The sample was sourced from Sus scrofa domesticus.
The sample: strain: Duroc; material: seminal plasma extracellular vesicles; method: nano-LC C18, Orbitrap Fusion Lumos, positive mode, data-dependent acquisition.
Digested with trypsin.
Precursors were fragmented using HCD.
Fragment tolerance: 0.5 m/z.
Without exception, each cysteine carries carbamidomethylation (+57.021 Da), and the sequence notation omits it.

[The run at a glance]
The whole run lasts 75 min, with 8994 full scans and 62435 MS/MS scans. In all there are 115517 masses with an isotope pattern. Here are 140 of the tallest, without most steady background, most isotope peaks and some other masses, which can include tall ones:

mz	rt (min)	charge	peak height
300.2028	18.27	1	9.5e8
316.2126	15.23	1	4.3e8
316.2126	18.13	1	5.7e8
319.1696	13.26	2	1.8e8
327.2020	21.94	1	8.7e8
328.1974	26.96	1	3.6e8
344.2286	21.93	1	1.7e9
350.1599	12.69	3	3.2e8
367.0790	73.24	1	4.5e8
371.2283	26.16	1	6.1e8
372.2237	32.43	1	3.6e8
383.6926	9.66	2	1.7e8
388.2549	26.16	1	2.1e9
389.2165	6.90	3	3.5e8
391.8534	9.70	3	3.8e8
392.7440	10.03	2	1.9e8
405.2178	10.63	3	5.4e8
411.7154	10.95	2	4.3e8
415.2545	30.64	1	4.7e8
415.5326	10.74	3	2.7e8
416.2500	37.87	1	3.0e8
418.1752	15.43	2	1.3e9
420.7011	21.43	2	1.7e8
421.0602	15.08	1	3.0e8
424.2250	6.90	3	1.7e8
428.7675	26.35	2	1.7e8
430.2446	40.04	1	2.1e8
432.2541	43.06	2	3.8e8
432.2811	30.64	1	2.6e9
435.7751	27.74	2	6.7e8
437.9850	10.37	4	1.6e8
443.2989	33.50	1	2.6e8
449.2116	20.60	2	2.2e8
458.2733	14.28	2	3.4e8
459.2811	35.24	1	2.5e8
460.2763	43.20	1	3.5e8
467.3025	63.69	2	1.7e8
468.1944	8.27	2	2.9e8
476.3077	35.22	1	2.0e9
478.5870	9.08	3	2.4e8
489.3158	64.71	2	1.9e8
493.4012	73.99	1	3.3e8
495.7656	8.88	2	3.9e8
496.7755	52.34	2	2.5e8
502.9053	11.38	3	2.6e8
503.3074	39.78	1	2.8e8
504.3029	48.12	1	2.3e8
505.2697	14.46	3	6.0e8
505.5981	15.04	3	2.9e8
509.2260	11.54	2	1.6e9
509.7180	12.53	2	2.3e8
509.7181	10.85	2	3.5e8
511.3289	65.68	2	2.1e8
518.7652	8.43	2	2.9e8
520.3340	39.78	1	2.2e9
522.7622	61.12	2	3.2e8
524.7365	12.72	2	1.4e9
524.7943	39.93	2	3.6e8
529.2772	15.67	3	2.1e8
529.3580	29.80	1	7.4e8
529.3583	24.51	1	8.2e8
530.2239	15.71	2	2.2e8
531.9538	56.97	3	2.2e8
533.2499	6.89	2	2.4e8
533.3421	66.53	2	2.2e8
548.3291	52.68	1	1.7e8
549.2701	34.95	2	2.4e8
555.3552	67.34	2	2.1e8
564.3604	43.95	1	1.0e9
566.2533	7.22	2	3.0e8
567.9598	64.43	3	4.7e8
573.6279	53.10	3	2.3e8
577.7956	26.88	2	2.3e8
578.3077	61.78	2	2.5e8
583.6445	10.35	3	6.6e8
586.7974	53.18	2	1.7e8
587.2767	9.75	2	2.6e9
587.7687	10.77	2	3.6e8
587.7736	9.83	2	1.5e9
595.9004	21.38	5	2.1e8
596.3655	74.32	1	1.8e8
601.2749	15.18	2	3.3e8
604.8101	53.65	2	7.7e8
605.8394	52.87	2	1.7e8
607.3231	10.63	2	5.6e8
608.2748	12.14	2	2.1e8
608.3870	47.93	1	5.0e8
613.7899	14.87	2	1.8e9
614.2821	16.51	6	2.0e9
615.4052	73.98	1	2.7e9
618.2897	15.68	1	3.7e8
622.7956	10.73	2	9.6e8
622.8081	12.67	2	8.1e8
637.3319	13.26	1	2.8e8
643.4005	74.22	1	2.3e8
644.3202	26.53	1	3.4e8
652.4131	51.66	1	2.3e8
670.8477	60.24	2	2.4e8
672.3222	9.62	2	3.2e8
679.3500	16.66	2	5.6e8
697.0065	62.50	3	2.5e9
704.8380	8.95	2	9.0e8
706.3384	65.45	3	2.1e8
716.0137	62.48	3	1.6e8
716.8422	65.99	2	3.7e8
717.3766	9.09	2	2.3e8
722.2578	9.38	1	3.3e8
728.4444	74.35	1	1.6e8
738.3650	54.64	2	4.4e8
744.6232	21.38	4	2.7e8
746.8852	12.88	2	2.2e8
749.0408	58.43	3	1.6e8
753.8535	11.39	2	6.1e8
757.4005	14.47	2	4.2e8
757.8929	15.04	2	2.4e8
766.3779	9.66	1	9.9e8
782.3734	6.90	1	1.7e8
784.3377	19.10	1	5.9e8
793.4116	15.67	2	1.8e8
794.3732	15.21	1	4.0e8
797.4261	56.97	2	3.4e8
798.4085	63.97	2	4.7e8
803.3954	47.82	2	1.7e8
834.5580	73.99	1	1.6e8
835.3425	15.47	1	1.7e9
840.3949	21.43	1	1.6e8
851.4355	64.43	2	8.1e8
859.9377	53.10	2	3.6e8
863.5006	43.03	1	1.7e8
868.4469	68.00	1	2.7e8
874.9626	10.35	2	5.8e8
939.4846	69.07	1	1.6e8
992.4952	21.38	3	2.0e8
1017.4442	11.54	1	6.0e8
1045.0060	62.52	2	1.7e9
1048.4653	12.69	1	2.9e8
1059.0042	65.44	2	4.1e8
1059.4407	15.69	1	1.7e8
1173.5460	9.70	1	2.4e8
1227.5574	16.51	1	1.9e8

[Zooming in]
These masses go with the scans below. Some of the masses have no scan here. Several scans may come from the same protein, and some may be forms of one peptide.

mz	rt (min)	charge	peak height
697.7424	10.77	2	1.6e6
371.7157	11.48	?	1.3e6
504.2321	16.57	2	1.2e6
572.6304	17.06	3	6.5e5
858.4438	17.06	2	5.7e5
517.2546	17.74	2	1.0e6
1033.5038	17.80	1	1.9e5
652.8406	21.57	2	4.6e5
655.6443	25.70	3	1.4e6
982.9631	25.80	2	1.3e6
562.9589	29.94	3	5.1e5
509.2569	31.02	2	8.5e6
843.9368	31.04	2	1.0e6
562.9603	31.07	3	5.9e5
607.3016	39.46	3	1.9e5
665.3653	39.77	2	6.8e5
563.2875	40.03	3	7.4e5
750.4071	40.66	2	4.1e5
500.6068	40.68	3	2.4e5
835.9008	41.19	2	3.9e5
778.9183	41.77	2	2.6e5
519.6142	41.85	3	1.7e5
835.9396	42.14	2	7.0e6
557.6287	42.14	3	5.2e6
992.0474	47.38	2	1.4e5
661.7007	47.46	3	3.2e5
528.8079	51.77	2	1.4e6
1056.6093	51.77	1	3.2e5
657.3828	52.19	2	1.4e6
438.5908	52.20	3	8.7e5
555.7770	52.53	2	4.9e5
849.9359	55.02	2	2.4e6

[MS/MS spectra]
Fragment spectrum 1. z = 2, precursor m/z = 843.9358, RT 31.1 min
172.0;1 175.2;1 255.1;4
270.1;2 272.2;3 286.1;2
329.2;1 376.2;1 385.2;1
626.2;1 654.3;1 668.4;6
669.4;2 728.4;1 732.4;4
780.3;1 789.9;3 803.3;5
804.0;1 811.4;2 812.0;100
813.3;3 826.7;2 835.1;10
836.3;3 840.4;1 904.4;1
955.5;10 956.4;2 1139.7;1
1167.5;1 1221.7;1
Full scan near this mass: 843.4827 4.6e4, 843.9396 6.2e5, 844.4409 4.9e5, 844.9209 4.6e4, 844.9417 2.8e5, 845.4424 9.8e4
Putative peptide: NGNVLREGDLVTM(ox)PR, very strong
Ion assignments:
b_2 172.0
y_2-NH3 255.1
y_2 272.2
b_3 286.1
b_4 385.2
b_6 654.3
y_6 732.4
p-H2O++ 835.1
b_8 840.4
b_9 955.5
b_9 isotope 956.4

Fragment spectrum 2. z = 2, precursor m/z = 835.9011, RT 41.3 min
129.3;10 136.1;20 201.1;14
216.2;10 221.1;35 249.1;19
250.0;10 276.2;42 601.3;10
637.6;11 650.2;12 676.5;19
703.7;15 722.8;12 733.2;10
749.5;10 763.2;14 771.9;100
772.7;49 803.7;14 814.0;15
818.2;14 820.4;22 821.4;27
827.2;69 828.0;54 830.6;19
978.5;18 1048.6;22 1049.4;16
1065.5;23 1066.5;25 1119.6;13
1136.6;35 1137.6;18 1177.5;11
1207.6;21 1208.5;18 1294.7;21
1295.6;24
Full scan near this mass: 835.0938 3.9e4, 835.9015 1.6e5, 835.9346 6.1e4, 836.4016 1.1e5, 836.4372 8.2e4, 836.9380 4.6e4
Putative peptide: TFQSAASSAARGAFQGN, very strong
Ion assignments:
a_2 221.1
b_2 249.1
y_7 749.5
y_8 820.4
p-H2O++ 827.2
y_10 978.5
y_11 1065.5
y_12-NH3 1119.6
y_12 1136.6
y_12 isotope 1137.6
y_13 1207.6
y_13 isotope 1208.5
y_14 1294.7

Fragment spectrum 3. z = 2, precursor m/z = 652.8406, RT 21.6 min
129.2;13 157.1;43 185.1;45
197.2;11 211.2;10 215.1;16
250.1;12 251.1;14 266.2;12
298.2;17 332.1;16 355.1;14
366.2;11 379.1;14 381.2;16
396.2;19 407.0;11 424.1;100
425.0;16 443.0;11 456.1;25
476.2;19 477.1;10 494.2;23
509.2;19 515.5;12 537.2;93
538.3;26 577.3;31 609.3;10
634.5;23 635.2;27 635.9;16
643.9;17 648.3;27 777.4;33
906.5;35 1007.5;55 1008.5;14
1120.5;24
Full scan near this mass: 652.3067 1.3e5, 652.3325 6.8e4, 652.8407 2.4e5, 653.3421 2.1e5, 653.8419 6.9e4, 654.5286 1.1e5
Putative peptide: ALLTEEATSGNAK, very strong
Ion assignments:
a_2 157.1
b_2 185.1
b_3 298.2
y_3 332.1
b_4-H2O 381.2
y_5 476.2
y_6 577.3
p-H2O++ 643.9
y_7 648.3
y_8 777.4
y_9 906.5
y_10 1007.5
y_10 isotope 1008.5
y_11 1120.5

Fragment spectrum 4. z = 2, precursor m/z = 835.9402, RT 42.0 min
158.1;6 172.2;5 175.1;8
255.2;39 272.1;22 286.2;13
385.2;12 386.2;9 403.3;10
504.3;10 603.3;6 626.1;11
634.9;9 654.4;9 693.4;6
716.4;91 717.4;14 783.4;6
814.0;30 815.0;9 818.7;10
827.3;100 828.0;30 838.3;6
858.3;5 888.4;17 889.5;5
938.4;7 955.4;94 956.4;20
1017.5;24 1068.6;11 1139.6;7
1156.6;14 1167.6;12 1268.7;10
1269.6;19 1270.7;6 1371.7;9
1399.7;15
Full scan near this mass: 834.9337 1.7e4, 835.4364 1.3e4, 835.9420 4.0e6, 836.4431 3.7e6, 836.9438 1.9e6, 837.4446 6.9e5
Compared with scan 1, the neutral mass is about 15.99 Da lighter. The peaks in common include that scan's b_2, b_3, b_4, b_6, b_9 and y_2. Moved by the same mass: scan 1's y_6 to 716.4.
Putative peptide: NGNVLREGDLVTMPR, very strong
Ion assignments:
y_1-NH3 158.1
b_2 172.2
y_1 175.1
y_2-NH3 255.2
y_2 272.1
b_3 286.2
b_4 385.2
y_3 403.3
y_4 504.3
y_5 603.3
b_12++ or y_11-H2O++ 634.9
b_6 654.4
y_12++ 693.4
y_6 716.4
y_6 isotope 717.4
b_7 783.4
p-H2O++ 827.3
y_8 888.4
y_8 isotope 889.5
b_9-NH3 938.4
b_9 955.4
b_9 isotope 956.4
y_9 1017.5
b_10 1068.6
a_11 1139.6
y_10-NH3 1156.6
b_11 1167.6
b_12 1268.7
y_11-NH3 1269.6
y_11-NH3 isotope 1270.7
a_13 1371.7
b_13 1399.7

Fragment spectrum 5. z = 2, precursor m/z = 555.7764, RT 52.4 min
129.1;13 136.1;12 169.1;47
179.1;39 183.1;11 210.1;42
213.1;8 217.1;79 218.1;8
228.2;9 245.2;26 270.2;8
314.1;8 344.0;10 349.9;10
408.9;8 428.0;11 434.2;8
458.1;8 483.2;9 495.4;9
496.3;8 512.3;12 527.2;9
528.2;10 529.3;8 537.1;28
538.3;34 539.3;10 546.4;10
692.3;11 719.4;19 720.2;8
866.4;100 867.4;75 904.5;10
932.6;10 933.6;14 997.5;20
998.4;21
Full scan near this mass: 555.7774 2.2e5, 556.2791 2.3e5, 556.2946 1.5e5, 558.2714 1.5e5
Putative peptide: IMFLRDGVC, moderate
Ion assignments:
y_1 179.1
a_2 217.1
b_2 245.2
y_7++ 434.2
y_6 719.4
y_6 isotope 720.2
y_7 866.4
a_8 904.5
b_8 932.6
y_8 997.5

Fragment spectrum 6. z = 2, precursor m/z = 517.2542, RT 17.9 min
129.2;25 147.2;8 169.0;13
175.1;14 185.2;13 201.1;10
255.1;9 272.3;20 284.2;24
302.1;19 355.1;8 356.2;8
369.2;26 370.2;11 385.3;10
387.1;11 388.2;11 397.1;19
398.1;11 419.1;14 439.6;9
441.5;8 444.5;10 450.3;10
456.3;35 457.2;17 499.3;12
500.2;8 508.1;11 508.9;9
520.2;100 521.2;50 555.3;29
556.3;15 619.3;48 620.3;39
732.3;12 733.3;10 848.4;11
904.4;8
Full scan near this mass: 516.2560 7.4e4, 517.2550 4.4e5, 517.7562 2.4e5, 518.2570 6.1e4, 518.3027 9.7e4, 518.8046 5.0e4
Relative to scan 1, the neutral mass is about 653.36 Da lighter. Recurring here: scan 1's y_2 and y_6. Moved by the same mass: that scan's b_9 to 302.1 (b_3 here).
Putative peptide: EGDLVTM(ox)PR, very strong
Ion assignments:
b_2-H2O 169.0
y_1 175.1
y_2-NH3 255.1
y_2 272.3
b_3-H2O 284.2
b_3 302.1
b_4-H2O 397.1
y_3 419.1
y_4 520.2
y_5 619.3
y_6 732.3
y_8 904.4

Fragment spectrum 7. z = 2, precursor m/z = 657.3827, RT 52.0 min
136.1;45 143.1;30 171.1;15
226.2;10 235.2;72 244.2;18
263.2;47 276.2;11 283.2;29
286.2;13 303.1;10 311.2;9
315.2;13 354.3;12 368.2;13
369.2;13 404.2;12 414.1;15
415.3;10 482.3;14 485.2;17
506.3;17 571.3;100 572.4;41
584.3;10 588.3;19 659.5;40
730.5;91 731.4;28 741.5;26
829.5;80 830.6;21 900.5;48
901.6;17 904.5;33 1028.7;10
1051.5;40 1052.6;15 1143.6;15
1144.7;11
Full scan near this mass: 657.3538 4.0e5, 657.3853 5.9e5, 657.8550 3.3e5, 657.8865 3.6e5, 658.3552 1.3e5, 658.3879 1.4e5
Putative peptide: GIDQAVAAALKTR, very strong
Ion assignments:
a_2 143.1
b_2 171.1
y_2 276.2
b_3 286.2
y_3 404.2
b_4 414.1
b_5 485.2
y_5-NH3 571.3
y_5-NH3 isotope 572.4
b_6 584.3
y_5 588.3
y_6 659.5
y_7 730.5
y_7 isotope 731.4
y_8 829.5
y_8 isotope 830.6
y_9 900.5
y_9 isotope 901.6
y_10 1028.7
y_11 1143.6
y_11 isotope 1144.7

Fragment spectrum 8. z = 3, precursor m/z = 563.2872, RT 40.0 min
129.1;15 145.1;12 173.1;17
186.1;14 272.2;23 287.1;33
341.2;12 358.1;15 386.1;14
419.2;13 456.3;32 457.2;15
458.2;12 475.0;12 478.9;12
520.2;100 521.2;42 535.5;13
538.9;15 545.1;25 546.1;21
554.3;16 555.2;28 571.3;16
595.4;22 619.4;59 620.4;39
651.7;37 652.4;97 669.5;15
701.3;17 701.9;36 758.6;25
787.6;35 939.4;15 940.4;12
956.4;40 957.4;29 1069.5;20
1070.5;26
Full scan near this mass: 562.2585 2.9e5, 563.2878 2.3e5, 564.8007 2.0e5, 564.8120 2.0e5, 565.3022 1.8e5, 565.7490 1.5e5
Relative to scan 6, the neutral mass is about 654.35 Da heavier. The peaks in common include that scan's y_2, y_3, y_4 and y_5. Moved by the same mass: scan 6's b_3 to 956.4 (b_9 here).
Putative peptide: N(deam)GNVLREGDLVTM(ox)PR, strong
Ion assignments:
a_2 145.1
b_2 173.1
y_2 272.2
b_3 287.1
b_4 386.1
y_3 419.2
b_9++ 478.9
y_4 520.2
y_4 isotope 521.2
b_10++ 535.5
y_10++ 595.4
y_5 619.4
y_11++ 651.7
y_12++ 701.3
y_13++ 758.6
b_9-NH3 939.4
b_9 956.4
b_9 isotope 957.4
b_10 1069.5

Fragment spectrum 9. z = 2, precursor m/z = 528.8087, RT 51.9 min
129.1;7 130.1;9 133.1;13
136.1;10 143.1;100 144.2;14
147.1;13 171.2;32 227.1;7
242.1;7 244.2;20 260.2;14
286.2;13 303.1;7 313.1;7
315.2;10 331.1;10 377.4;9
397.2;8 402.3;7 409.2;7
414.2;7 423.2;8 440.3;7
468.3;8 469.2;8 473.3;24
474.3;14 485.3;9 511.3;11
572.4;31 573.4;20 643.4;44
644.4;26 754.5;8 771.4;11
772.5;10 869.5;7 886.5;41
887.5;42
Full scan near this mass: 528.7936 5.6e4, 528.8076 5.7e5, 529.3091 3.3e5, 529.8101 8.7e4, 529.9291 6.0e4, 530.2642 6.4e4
Relative to scan 7, this peptide measures about 257.15 Da lighter. Shared peaks include scan 7's b_2, b_3, b_4 and b_5. Shifted by that mass: that scan's y_3 to 147.1 (y_1 here), y_5 to 331.1 (y_3 here), y_6 to 402.3 (y_4 here), y_7 to 473.3 (y_5 here), y_8 to 572.4 (y_6 here).
Putative peptide: GIDQAVAAALK, very strong
Ion assignments:
y_1-H2O 129.1
y_1-NH3 130.1
a_2 143.1
y_1 147.1
b_2 171.2
y_2-H2O 242.1
y_2 260.2
b_3 286.2
y_3 331.1
b_4-NH3 397.2
y_4 402.3
b_4 414.2
b_5-NH3 468.3
y_5 473.3
b_5 485.3
y_6 572.4
y_7 643.4
y_8-NH3 754.5
y_8 771.4
y_9-NH3 869.5
y_9 886.5

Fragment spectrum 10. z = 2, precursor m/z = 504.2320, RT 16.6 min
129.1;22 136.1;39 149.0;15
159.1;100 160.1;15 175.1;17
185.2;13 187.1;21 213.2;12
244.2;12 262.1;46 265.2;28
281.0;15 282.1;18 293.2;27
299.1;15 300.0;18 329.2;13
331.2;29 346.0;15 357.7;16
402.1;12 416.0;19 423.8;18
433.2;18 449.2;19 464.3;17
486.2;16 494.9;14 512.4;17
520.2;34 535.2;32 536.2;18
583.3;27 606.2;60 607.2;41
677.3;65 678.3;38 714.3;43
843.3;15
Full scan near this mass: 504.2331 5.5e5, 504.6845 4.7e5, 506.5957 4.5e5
Putative peptide: SGWAAASDSR, very strong
Ion assignments:
W immonium 159.1
y_1 175.1
y_2-H2O 244.2
y_2 262.1
b_3 331.2
b_4 402.1
y_4 464.3
y_5 535.2
y_6 606.2
y_7 677.3

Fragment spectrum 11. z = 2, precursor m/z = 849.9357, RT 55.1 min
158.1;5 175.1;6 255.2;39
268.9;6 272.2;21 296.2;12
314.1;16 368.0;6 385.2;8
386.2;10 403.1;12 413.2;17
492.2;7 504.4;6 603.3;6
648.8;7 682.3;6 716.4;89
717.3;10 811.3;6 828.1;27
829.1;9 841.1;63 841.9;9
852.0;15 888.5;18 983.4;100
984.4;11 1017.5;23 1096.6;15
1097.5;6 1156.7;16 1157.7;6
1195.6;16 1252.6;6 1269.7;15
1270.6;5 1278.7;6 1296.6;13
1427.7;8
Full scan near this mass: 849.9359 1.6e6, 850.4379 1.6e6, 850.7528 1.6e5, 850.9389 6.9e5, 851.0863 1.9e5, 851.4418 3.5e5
Compared with scan 4, this peptide measures about 27.99 Da heavier. Recurring here: that scan's y_1, y_2, y_3, y_4, y_5, y_6, y_8 and y_9. Shifted by that mass: that scan's b_3 to 314.1, b_4 to 413.2, b_6 to 682.3, b_7 to 811.3, b_9 to 983.4.
Putative peptide: (fo)-NGNVLREGDLVTMPR, moderate
Ion assignments:
y_1-NH3 158.1
y_1 175.1
y_2-NH3 255.2
y_2 272.2
b_3-H2O 296.2
b_3 314.1
y_3-NH3 386.2
y_3 403.1
b_4 413.2
b_9++ 492.2
y_4 504.4
y_5 603.3
b_12++ 648.8
b_6 682.3
y_6 716.4
y_6 isotope 717.3
b_7 811.3
p-H2O++ 841.1
y_8 888.5
b_9 983.4
b_9 isotope 984.4
y_9 1017.5
b_10 1096.6
b_10 isotope 1097.5
b_11 1195.6
y_11-NH3 1269.7
y_11-NH3 isotope 1270.6
b_12-H2O 1278.7
b_12 1296.6
b_13 1427.7

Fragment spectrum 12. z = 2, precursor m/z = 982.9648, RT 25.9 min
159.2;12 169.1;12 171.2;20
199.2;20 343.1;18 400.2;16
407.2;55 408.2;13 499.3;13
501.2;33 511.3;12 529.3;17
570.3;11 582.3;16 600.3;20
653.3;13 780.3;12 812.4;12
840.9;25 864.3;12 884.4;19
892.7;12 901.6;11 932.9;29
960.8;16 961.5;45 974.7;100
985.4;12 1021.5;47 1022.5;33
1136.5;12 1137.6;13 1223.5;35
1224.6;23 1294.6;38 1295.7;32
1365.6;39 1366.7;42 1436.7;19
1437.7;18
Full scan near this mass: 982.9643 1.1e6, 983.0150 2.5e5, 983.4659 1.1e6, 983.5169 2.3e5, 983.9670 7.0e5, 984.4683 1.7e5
Putative peptide: TPSGWAAASDSRKGGEPAGY, very strong
Ion assignments:
W immonium 159.2
a_2 171.2
b_2 199.2
b_4 343.1
y_4 407.2
y_4 isotope 408.2
a_5 501.2
b_5-H2O 511.3
b_5 529.3
b_6-H2O 582.3
b_6 600.3
b_7-H2O 653.3
y_17++ 840.9
y_19++ 932.9
y_10 1021.5
y_10 isotope 1022.5
y_11 1136.5
y_12 1223.5
y_12 isotope 1224.6
y_13 1294.6
y_13 isotope 1295.7
y_14 1365.6
y_14 isotope 1366.7
y_15 1436.7
y_15 isotope 1437.7

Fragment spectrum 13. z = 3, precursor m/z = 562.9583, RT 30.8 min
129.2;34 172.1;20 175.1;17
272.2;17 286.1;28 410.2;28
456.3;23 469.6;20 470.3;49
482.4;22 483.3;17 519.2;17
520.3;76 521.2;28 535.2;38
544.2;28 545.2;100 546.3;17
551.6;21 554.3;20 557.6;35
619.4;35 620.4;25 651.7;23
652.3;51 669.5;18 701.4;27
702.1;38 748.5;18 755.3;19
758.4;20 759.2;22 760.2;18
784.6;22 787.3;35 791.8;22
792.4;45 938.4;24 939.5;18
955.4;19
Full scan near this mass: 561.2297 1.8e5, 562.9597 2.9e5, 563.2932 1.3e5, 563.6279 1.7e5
The same neutral mass as scan 1, in a different charge state and at about the same time. The peaks in common include that scan's b_2, b_3, b_9 and y_2.
Putative peptide: NGNVLREGDLVTM(ox)PR, very strong
Ion assignments:
b_2 172.1
y_1 175.1
y_2 272.2
b_3 286.1
y_4 520.3
y_4 isotope 521.2
b_10++ 535.2
y_5 619.4
y_11++ 652.3
y_12++ 701.4
y_13++ 758.4
y_14++ 787.3
b_9 955.4

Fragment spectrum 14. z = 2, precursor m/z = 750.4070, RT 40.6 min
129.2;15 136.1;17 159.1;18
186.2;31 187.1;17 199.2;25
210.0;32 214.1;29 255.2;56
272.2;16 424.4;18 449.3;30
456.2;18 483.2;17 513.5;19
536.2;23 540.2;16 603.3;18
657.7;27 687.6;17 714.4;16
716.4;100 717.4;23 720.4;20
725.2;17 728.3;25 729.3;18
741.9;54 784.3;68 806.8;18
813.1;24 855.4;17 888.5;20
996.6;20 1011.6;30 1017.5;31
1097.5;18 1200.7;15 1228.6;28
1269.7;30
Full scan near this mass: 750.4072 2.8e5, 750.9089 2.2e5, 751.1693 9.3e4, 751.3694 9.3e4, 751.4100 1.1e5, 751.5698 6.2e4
Relative to scan 4, this peptide measures about 171.07 Da lighter. The peaks in common include scan 4's y_2, y_5, y_6, y_8 and y_9. Moved by the same mass: that scan's b_4 to 214.1 (b_2 here), b_6 to 483.2 (b_4 here), b_9 to 784.3 (b_7 here), b_11 to 996.6 (b_9 here), b_12 to 1097.5 (b_10 here).
Putative peptide: NVLREGDLVTMPR, very strong
Ion assignments:
a_2 186.2
b_2 214.1
y_2-NH3 255.2
y_2 272.2
b_8++ 449.3
b_4 483.2
y_5 603.3
y_6 716.4
y_6 isotope 717.4
b_7 784.3
y_8 888.5
b_9 996.6
y_9 1017.5
b_10 1097.5
a_11 1200.7
b_11 1228.6
y_11-NH3 1269.7

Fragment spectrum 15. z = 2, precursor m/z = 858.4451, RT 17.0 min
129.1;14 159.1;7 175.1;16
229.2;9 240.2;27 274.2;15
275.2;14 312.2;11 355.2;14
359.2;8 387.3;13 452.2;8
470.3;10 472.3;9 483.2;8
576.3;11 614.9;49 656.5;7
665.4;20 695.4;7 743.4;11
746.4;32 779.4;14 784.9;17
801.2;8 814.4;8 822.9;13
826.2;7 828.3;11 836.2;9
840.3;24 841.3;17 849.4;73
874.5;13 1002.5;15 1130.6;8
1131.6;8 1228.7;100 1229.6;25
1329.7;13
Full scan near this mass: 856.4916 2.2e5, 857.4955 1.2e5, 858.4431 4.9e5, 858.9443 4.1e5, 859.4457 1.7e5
Putative peptide: ASVETPEQKGLTYHR, very strong
Ion assignments:
b_2 159.1
y_1 175.1
b_3-H2O 240.2
y_2 312.2
a_4 359.2
b_4 387.3
b_5-H2O 470.3
y_4 576.3
y_10++ 614.9
y_11-H2O++ 656.5
y_11++ 665.4
y_6 746.4
y_13++ 779.4
y_14++ 822.9
p-H2O++ 849.4
y_7 874.5
y_8 1002.5
y_10 1228.7
y_10 isotope 1229.6
y_11 1329.7

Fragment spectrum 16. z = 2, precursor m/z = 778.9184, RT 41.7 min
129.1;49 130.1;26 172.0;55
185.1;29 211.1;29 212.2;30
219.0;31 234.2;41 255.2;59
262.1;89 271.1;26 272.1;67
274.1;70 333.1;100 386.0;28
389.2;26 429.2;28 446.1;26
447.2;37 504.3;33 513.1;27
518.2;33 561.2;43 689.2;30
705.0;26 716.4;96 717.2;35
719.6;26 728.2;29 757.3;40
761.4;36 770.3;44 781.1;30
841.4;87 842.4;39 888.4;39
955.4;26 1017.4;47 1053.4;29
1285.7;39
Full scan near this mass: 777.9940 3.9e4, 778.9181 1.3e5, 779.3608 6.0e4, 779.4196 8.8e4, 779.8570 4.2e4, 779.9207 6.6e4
Compared with scan 14, the neutral mass is about 57.02 Da heavier. Shared peaks include scan 14's y_2, y_6, y_8 and y_9. Moved by the same mass: scan 14's b_2 to 271.1 (b_3 here), b_7 to 841.4 (b_8 here), b_9 to 1053.4 (b_10 here), b_11 to 1285.7 (b_12 here).
Putative peptide: GNVLREGDLVTMPR, very strong
Ion assignments:
b_2 172.0
b_3 271.1
y_2 272.1
y_4 504.3
y_6 716.4
y_6 isotope 717.2
b_8 841.4
b_8 isotope 842.4
y_8 888.4
y_9 1017.4
b_10 1053.4
b_12 1285.7

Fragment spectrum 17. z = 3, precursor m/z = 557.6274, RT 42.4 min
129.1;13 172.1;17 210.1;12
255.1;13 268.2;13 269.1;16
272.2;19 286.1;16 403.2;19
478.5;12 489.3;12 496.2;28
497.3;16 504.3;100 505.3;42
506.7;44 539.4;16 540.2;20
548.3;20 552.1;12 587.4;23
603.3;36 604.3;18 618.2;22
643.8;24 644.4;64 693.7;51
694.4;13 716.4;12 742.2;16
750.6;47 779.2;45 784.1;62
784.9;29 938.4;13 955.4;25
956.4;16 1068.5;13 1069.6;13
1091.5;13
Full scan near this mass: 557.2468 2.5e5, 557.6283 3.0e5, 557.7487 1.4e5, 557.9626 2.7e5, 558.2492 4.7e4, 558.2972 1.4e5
Same neutral mass as scan 4, at another charge and at about the same time. The peaks in common include scan 4's b_9, b_10, y_2, y_3, y_4, y_5, y_6 and y_12++.
Putative peptide: NGNVLREGDLVTMPR, very strong
Ion assignments:
b_2 172.1
y_2-NH3 255.1
b_3-H2O 268.2
b_3-NH3 269.1
y_2 272.2
b_3 286.1
y_3 403.2
b_9++ 478.5
y_4 504.3
y_4 isotope 505.3
y_10++ 587.4
y_5 603.3
y_5 isotope 604.3
y_11++ 643.8
y_12++ 693.7
y_6 716.4
y_13++ 750.6
y_14++ 779.2
b_9-NH3 938.4
b_9 955.4
b_9 isotope 956.4
b_10 1068.5

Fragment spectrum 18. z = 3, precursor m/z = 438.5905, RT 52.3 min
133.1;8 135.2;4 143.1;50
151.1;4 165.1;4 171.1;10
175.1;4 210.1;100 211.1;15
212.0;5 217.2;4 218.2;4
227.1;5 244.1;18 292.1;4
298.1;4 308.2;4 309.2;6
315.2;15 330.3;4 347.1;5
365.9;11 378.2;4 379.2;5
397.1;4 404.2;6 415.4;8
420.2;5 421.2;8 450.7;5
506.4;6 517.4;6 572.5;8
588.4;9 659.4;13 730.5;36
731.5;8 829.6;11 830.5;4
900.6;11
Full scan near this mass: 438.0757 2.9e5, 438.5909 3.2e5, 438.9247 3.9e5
Same neutral mass as scan 7, in a different charge state and at about the same time. Recurring here: scan 7's b_2, y_3, y_5, y_6, y_7, y_8 and y_9.
Putative peptide: GIDQAVAAALKTR, very strong
Ion assignments:
a_2 143.1
b_2 171.1
y_1 175.1
y_7+++ 244.1
y_6++ 330.3
y_7++ 365.9
y_3 404.2
y_8++ 415.4
y_4 517.4
y_11++ 572.5
y_5 588.4
y_6 659.4
y_7 730.5
y_7 isotope 731.5
y_8 829.6
y_8 isotope 830.5
y_9 900.6

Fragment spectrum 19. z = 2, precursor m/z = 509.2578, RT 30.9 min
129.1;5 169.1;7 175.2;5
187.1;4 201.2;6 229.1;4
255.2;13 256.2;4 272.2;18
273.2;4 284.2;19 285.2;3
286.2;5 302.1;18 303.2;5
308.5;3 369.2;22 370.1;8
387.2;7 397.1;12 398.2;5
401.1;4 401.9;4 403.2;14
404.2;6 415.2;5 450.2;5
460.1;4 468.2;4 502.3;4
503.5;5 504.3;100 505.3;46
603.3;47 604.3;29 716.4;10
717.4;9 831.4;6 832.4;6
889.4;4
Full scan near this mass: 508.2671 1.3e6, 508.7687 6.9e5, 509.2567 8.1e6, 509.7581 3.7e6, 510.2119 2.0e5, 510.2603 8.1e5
Relative to scan 6, this peptide measures about 15.99 Da lighter. Recurring here: that scan's b_3, y_1 and y_2. Moved by the same mass: scan 6's y_3 to 403.2, y_4 to 504.3, y_5 to 603.3, y_6 to 716.4.
Putative peptide: EGDLVTMPR, very strong
Ion assignments:
b_2-H2O 169.1
y_1 175.2
b_2 187.1
y_2-NH3 255.2
y_2 272.2
b_3-H2O 284.2
b_3 302.1
a_4 387.2
b_4-H2O 397.1
y_3 403.2
b_4 415.2
y_4 504.3
y_5 603.3
y_6 716.4
y_7 831.4

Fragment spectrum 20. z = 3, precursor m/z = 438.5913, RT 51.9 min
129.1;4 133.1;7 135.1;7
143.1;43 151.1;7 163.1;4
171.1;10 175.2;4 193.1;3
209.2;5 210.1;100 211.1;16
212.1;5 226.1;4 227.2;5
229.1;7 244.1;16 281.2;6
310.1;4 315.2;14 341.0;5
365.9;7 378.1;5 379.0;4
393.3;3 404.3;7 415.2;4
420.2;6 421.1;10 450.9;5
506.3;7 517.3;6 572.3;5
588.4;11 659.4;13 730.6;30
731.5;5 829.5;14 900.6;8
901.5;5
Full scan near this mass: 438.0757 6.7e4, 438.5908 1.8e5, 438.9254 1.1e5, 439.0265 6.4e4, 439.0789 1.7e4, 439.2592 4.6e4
Same neutral mass as scan 7, in a different charge state and at about the same time. Shared peaks include that scan's b_2, y_3, y_5, y_6, y_7, y_8 and y_9.
Putative peptide: GIDQAVAAALKTR, very strong
Ion assignments:
a_2 143.1
b_2 171.1
y_1 175.2
y_7+++ 244.1
y_7++ 365.9
y_3 404.3
y_8++ 415.2
y_9++ 450.9
y_4 517.3
y_11++ 572.3
y_5 588.4
y_6 659.4
y_7 730.6
y_7 isotope 731.5
y_8 829.5
y_9 900.6
y_9 isotope 901.5

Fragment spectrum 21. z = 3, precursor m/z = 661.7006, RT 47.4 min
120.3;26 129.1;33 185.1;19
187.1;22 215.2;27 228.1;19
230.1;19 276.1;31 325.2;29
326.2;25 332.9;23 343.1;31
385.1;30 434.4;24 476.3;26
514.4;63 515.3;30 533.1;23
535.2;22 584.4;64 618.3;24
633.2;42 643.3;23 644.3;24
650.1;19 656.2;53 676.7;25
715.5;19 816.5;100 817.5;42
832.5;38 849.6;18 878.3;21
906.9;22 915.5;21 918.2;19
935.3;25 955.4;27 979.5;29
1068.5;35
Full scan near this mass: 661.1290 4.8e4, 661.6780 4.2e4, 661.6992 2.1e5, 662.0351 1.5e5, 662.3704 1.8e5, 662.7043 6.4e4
Against scan 4, this peptide measures about 312.21 Da heavier. Recurring here: that scan's b_4, b_9 and b_10. Moved by the same mass, divided by the ion's charge: that scan's y_2 to 584.4 (y_5 here), y_3 to 715.5 (y_6 here), y_4 to 816.5 (y_7 here), y_5 to 915.5 (y_8 here), y_12++ to 849.6 (y_15++ here).
Putative peptide: NGNVLREGDLVTMPRLAK, very strong
Ion assignments:
y_1-H2O 129.1
b_4 385.1
b_10++ 535.2
y_5 584.4
y_6 715.5
y_7 816.5
y_7 isotope 817.5
y_15++ 849.6
y_16++ 906.9
y_8 915.5
y_17++ 935.3
b_9 955.4
b_10 1068.5

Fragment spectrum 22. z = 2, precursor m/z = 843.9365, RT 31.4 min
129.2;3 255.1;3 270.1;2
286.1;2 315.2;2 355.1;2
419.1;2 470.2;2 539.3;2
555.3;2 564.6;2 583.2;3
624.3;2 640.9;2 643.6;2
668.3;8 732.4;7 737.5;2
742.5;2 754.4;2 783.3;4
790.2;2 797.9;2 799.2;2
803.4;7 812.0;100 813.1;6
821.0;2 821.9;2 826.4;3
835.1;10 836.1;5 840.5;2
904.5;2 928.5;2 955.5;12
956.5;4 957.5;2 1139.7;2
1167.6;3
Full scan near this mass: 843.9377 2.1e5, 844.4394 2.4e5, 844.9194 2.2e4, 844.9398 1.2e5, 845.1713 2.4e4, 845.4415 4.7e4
The same precursor as scan 1 and at about the same time. Shared peaks include that scan's b_3, b_8, b_9 and y_6.
Putative peptide: NGNVLREGDLVTM(ox)PR, strong
Ion assignments:
y_2-NH3 255.1
b_3 286.1
y_6 732.4
b_7 783.3
p-H2O++ 835.1
b_8 840.5
b_9 955.5
b_9 isotope 956.5
b_11 1167.6

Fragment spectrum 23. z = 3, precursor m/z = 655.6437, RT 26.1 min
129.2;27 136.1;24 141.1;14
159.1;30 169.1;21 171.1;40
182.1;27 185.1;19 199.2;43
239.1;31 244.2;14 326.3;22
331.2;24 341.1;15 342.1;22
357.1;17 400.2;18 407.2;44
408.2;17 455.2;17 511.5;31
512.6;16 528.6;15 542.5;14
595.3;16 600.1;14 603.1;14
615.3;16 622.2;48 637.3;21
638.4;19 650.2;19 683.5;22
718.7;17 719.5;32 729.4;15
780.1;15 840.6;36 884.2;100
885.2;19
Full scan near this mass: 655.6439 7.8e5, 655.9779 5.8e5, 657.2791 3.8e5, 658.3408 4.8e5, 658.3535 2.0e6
The same neutral mass as scan 12, at another charge and at about the same time. Recurring here: that scan's b_2, y_4 and y_17++.
Putative peptide: TPSGWAAASDSRKGGEPAGY, strong
Ion assignments:
Y immonium 136.1
W immonium 159.1
a_2 171.1
y_1 182.1
b_2 199.2
y_2 239.1
y_4 407.2
y_4 isotope 408.2
y_10++ 511.5
b_19+++ 595.3
y_19+++ 622.2
y_14++ 683.5
y_15++ 718.7
b_16++ 780.1
y_17++ 840.6
y_18++ 884.2

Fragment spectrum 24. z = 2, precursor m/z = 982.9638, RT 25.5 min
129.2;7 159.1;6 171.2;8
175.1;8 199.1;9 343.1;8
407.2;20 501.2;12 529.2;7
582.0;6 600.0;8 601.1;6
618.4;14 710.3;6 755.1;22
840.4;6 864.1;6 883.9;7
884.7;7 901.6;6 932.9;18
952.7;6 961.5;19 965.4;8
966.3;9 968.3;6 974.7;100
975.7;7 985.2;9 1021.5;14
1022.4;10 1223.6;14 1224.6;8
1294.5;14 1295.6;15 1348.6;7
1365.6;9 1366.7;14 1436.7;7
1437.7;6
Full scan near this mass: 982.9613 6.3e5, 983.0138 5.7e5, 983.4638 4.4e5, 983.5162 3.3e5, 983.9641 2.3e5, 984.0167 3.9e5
Same precursor as scan 12 and at about the same time. Shared peaks include that scan's y_4, y_10, y_12, y_13, y_14, y_15, y_17++ and y_19++.
Putative peptide: TPSGWAAASDSRKGGEPAGY, very strong
Ion assignments:
W immonium 159.1
a_2 171.2
b_2 199.1
b_4 343.1
y_4 407.2
a_5 501.2
b_5 529.2
y_17++ 840.4
b_18++ 864.1
y_18++ 883.9
y_19++ 932.9
y_10 1021.5
y_10 isotope 1022.4
y_12 1223.6
y_12 isotope 1224.6
y_13 1294.5
y_14-NH3 1348.6
y_14 1365.6
y_15 1436.7
y_15 isotope 1437.7

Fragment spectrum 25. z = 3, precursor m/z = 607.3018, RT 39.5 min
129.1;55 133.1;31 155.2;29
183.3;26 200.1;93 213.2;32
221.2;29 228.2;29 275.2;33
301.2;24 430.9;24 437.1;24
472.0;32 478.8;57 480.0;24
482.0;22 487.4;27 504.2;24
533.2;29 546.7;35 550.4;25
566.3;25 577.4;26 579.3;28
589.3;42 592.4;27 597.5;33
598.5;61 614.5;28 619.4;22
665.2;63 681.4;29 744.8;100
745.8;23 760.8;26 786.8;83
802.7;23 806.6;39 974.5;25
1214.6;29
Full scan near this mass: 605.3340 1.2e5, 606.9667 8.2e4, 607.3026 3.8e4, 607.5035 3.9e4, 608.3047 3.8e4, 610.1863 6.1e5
Putative peptide: unknown

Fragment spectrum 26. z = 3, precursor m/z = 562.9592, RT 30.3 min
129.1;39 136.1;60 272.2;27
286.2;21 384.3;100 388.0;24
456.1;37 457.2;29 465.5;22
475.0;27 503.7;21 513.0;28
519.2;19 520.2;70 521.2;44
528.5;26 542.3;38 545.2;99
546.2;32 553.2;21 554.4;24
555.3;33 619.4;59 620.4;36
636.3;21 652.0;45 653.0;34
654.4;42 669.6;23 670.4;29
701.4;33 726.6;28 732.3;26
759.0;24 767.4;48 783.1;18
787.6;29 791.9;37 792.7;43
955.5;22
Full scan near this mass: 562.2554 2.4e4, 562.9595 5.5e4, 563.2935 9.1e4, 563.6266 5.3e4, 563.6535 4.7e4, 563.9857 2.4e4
Same neutral mass as scan 1, at another charge. The peaks in common include that scan's b_3, b_6, b_9, y_2 and y_6.
Putative peptide: NGNVLREGDLVTM(ox)PR, very strong
Ion assignments:
y_2 272.2
b_3 286.2
y_4 520.2
y_5 619.4
b_6-H2O 636.3
y_11++ 652.0
b_6 654.4
y_12++ 701.4
y_6 732.3
b_9 955.5

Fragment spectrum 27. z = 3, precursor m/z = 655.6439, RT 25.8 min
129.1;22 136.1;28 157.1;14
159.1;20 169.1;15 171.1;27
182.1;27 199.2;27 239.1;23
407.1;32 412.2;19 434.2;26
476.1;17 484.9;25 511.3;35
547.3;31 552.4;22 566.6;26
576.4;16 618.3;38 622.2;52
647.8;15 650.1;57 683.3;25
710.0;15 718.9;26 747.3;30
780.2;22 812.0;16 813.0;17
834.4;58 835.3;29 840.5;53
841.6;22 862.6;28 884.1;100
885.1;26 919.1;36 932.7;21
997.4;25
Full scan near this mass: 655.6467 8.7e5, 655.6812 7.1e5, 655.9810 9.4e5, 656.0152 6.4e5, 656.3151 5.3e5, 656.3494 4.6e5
Same precursor as scan 23 and at about the same time. Recurring here: that scan's y_2, y_4, y_10++, y_14++, y_15++, y_17++, y_18++ and y_19+++.
Putative peptide: TPSGWAAASDSRKGGEPAGY, very strong
Ion assignments:
Y immonium 136.1
W immonium 159.1
a_2 171.1
y_1 182.1
b_2 199.2
y_2 239.1
y_4 407.1
y_10++ 511.3
y_19+++ 622.2
y_13++ 647.8
y_14++ 683.3
y_15-H2O++ 710.0
y_15++ 718.9
b_16++ 780.2
y_16++ 812.0
y_17++ 840.5
y_18++ 884.1
y_19++ 932.7

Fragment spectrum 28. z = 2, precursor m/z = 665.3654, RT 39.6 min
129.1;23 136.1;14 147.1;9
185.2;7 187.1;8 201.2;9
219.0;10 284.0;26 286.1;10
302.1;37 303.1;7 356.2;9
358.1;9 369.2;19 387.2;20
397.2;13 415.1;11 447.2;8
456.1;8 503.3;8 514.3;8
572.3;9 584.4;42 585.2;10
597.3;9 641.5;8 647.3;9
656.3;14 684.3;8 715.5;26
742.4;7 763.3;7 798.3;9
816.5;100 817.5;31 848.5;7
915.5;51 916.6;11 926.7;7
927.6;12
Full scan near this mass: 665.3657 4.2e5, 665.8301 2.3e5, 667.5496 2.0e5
Against scan 19, this peptide measures about 312.22 Da heavier. The peaks in common include that scan's b_2, b_3 and b_4. Shifted by that mass: that scan's y_2 to 584.4 (y_5 here), y_3 to 715.5 (y_6 here), y_4 to 816.5 (y_7 here), y_5 to 915.5 (y_8 here).
Putative peptide: EGDLVTMPRLAK, very strong
Ion assignments:
y_1-H2O 129.1
y_1 147.1
b_2 187.1
y_2-NH3 201.2
b_3-H2O 284.0
b_3 302.1
a_4 387.2
b_4-H2O 397.2
b_4 415.1
b_5 514.3
y_10++ 572.3
y_5 584.4
y_5 isotope 585.2
b_6-H2O 597.3
p-H2O++ 656.3
y_6 715.5
y_7 816.5
y_7 isotope 817.5
y_8 915.5
y_8 isotope 916.6

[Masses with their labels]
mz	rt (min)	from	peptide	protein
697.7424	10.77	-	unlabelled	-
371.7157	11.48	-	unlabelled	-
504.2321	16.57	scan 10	SGWAAASDSR	GGT1
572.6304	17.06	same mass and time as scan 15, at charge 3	ASVETPEQKGLTYHR	GGT1
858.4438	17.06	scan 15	ASVETPEQKGLTYHR	GGT1
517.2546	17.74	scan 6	EGDLVTM(ox)PR	GGT1
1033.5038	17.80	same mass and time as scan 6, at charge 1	EGDLVTM(ox)PR	GGT1
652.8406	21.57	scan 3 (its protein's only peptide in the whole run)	ALLTEEATSGNAK	SLC11A2 (rests on one peptide)
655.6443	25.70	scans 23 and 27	TPSGWAAASDSRKGGEPAGY	GGT1
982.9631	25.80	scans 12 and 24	TPSGWAAASDSRKGGEPAGY	GGT1
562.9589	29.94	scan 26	NGNVLREGDLVTM(ox)PR	GGT1
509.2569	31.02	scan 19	EGDLVTMPR	GGT1
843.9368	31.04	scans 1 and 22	NGNVLREGDLVTM(ox)PR	GGT1
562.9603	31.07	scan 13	NGNVLREGDLVTM(ox)PR	GGT1
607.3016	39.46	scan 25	unlabelled	-
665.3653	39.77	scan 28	EGDLVTMPRLAK	GGT1
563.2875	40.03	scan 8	N(deam)GNVLREGDLVTM(ox)PR	GGT1
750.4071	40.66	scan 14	NVLREGDLVTMPR	GGT1
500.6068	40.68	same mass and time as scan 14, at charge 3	NVLREGDLVTMPR	GGT1
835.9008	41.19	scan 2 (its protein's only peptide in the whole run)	TFQSAASSAARGAFQGN	Secretory carrier-associated membrane protein (A0A8D0PDH6) (rests on one peptide)
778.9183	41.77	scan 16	GNVLREGDLVTMPR	GGT1
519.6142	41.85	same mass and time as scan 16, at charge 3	GNVLREGDLVTMPR	GGT1
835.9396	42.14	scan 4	NGNVLREGDLVTMPR	GGT1
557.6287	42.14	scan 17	NGNVLREGDLVTMPR	GGT1
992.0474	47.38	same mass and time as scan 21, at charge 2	NGNVLREGDLVTMPRLAK	GGT1
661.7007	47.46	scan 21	NGNVLREGDLVTMPRLAK	GGT1
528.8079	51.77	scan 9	GIDQAVAAALK	GGT1
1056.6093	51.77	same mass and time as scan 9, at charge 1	GIDQAVAAALK	GGT1
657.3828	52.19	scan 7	GIDQAVAAALKTR	GGT1
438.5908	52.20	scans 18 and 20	GIDQAVAAALKTR	GGT1
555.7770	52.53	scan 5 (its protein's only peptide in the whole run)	IMFLRDGVC (uncertain)	SPINK14, if the peptide is right (rests on one peptide)
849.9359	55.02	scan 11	(fo)-NGNVLREGDLVTMPR (uncertain)	GGT1, if the peptide is right

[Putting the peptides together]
- Scans 1, 4, 6, 7, 8, 9, 10, 12, 13, 14, 15, 16, 17, 18, 19, 20, 21, 22, 23, 24, 26, 27 and 28: 11 peptides of Glutathione hydrolase 1 proenzyme (GGT1, P20735). These scans cover residues 197-214, 300-314, 517-529 and 549-568 of its 568 residues. Scan 11 may belong here too.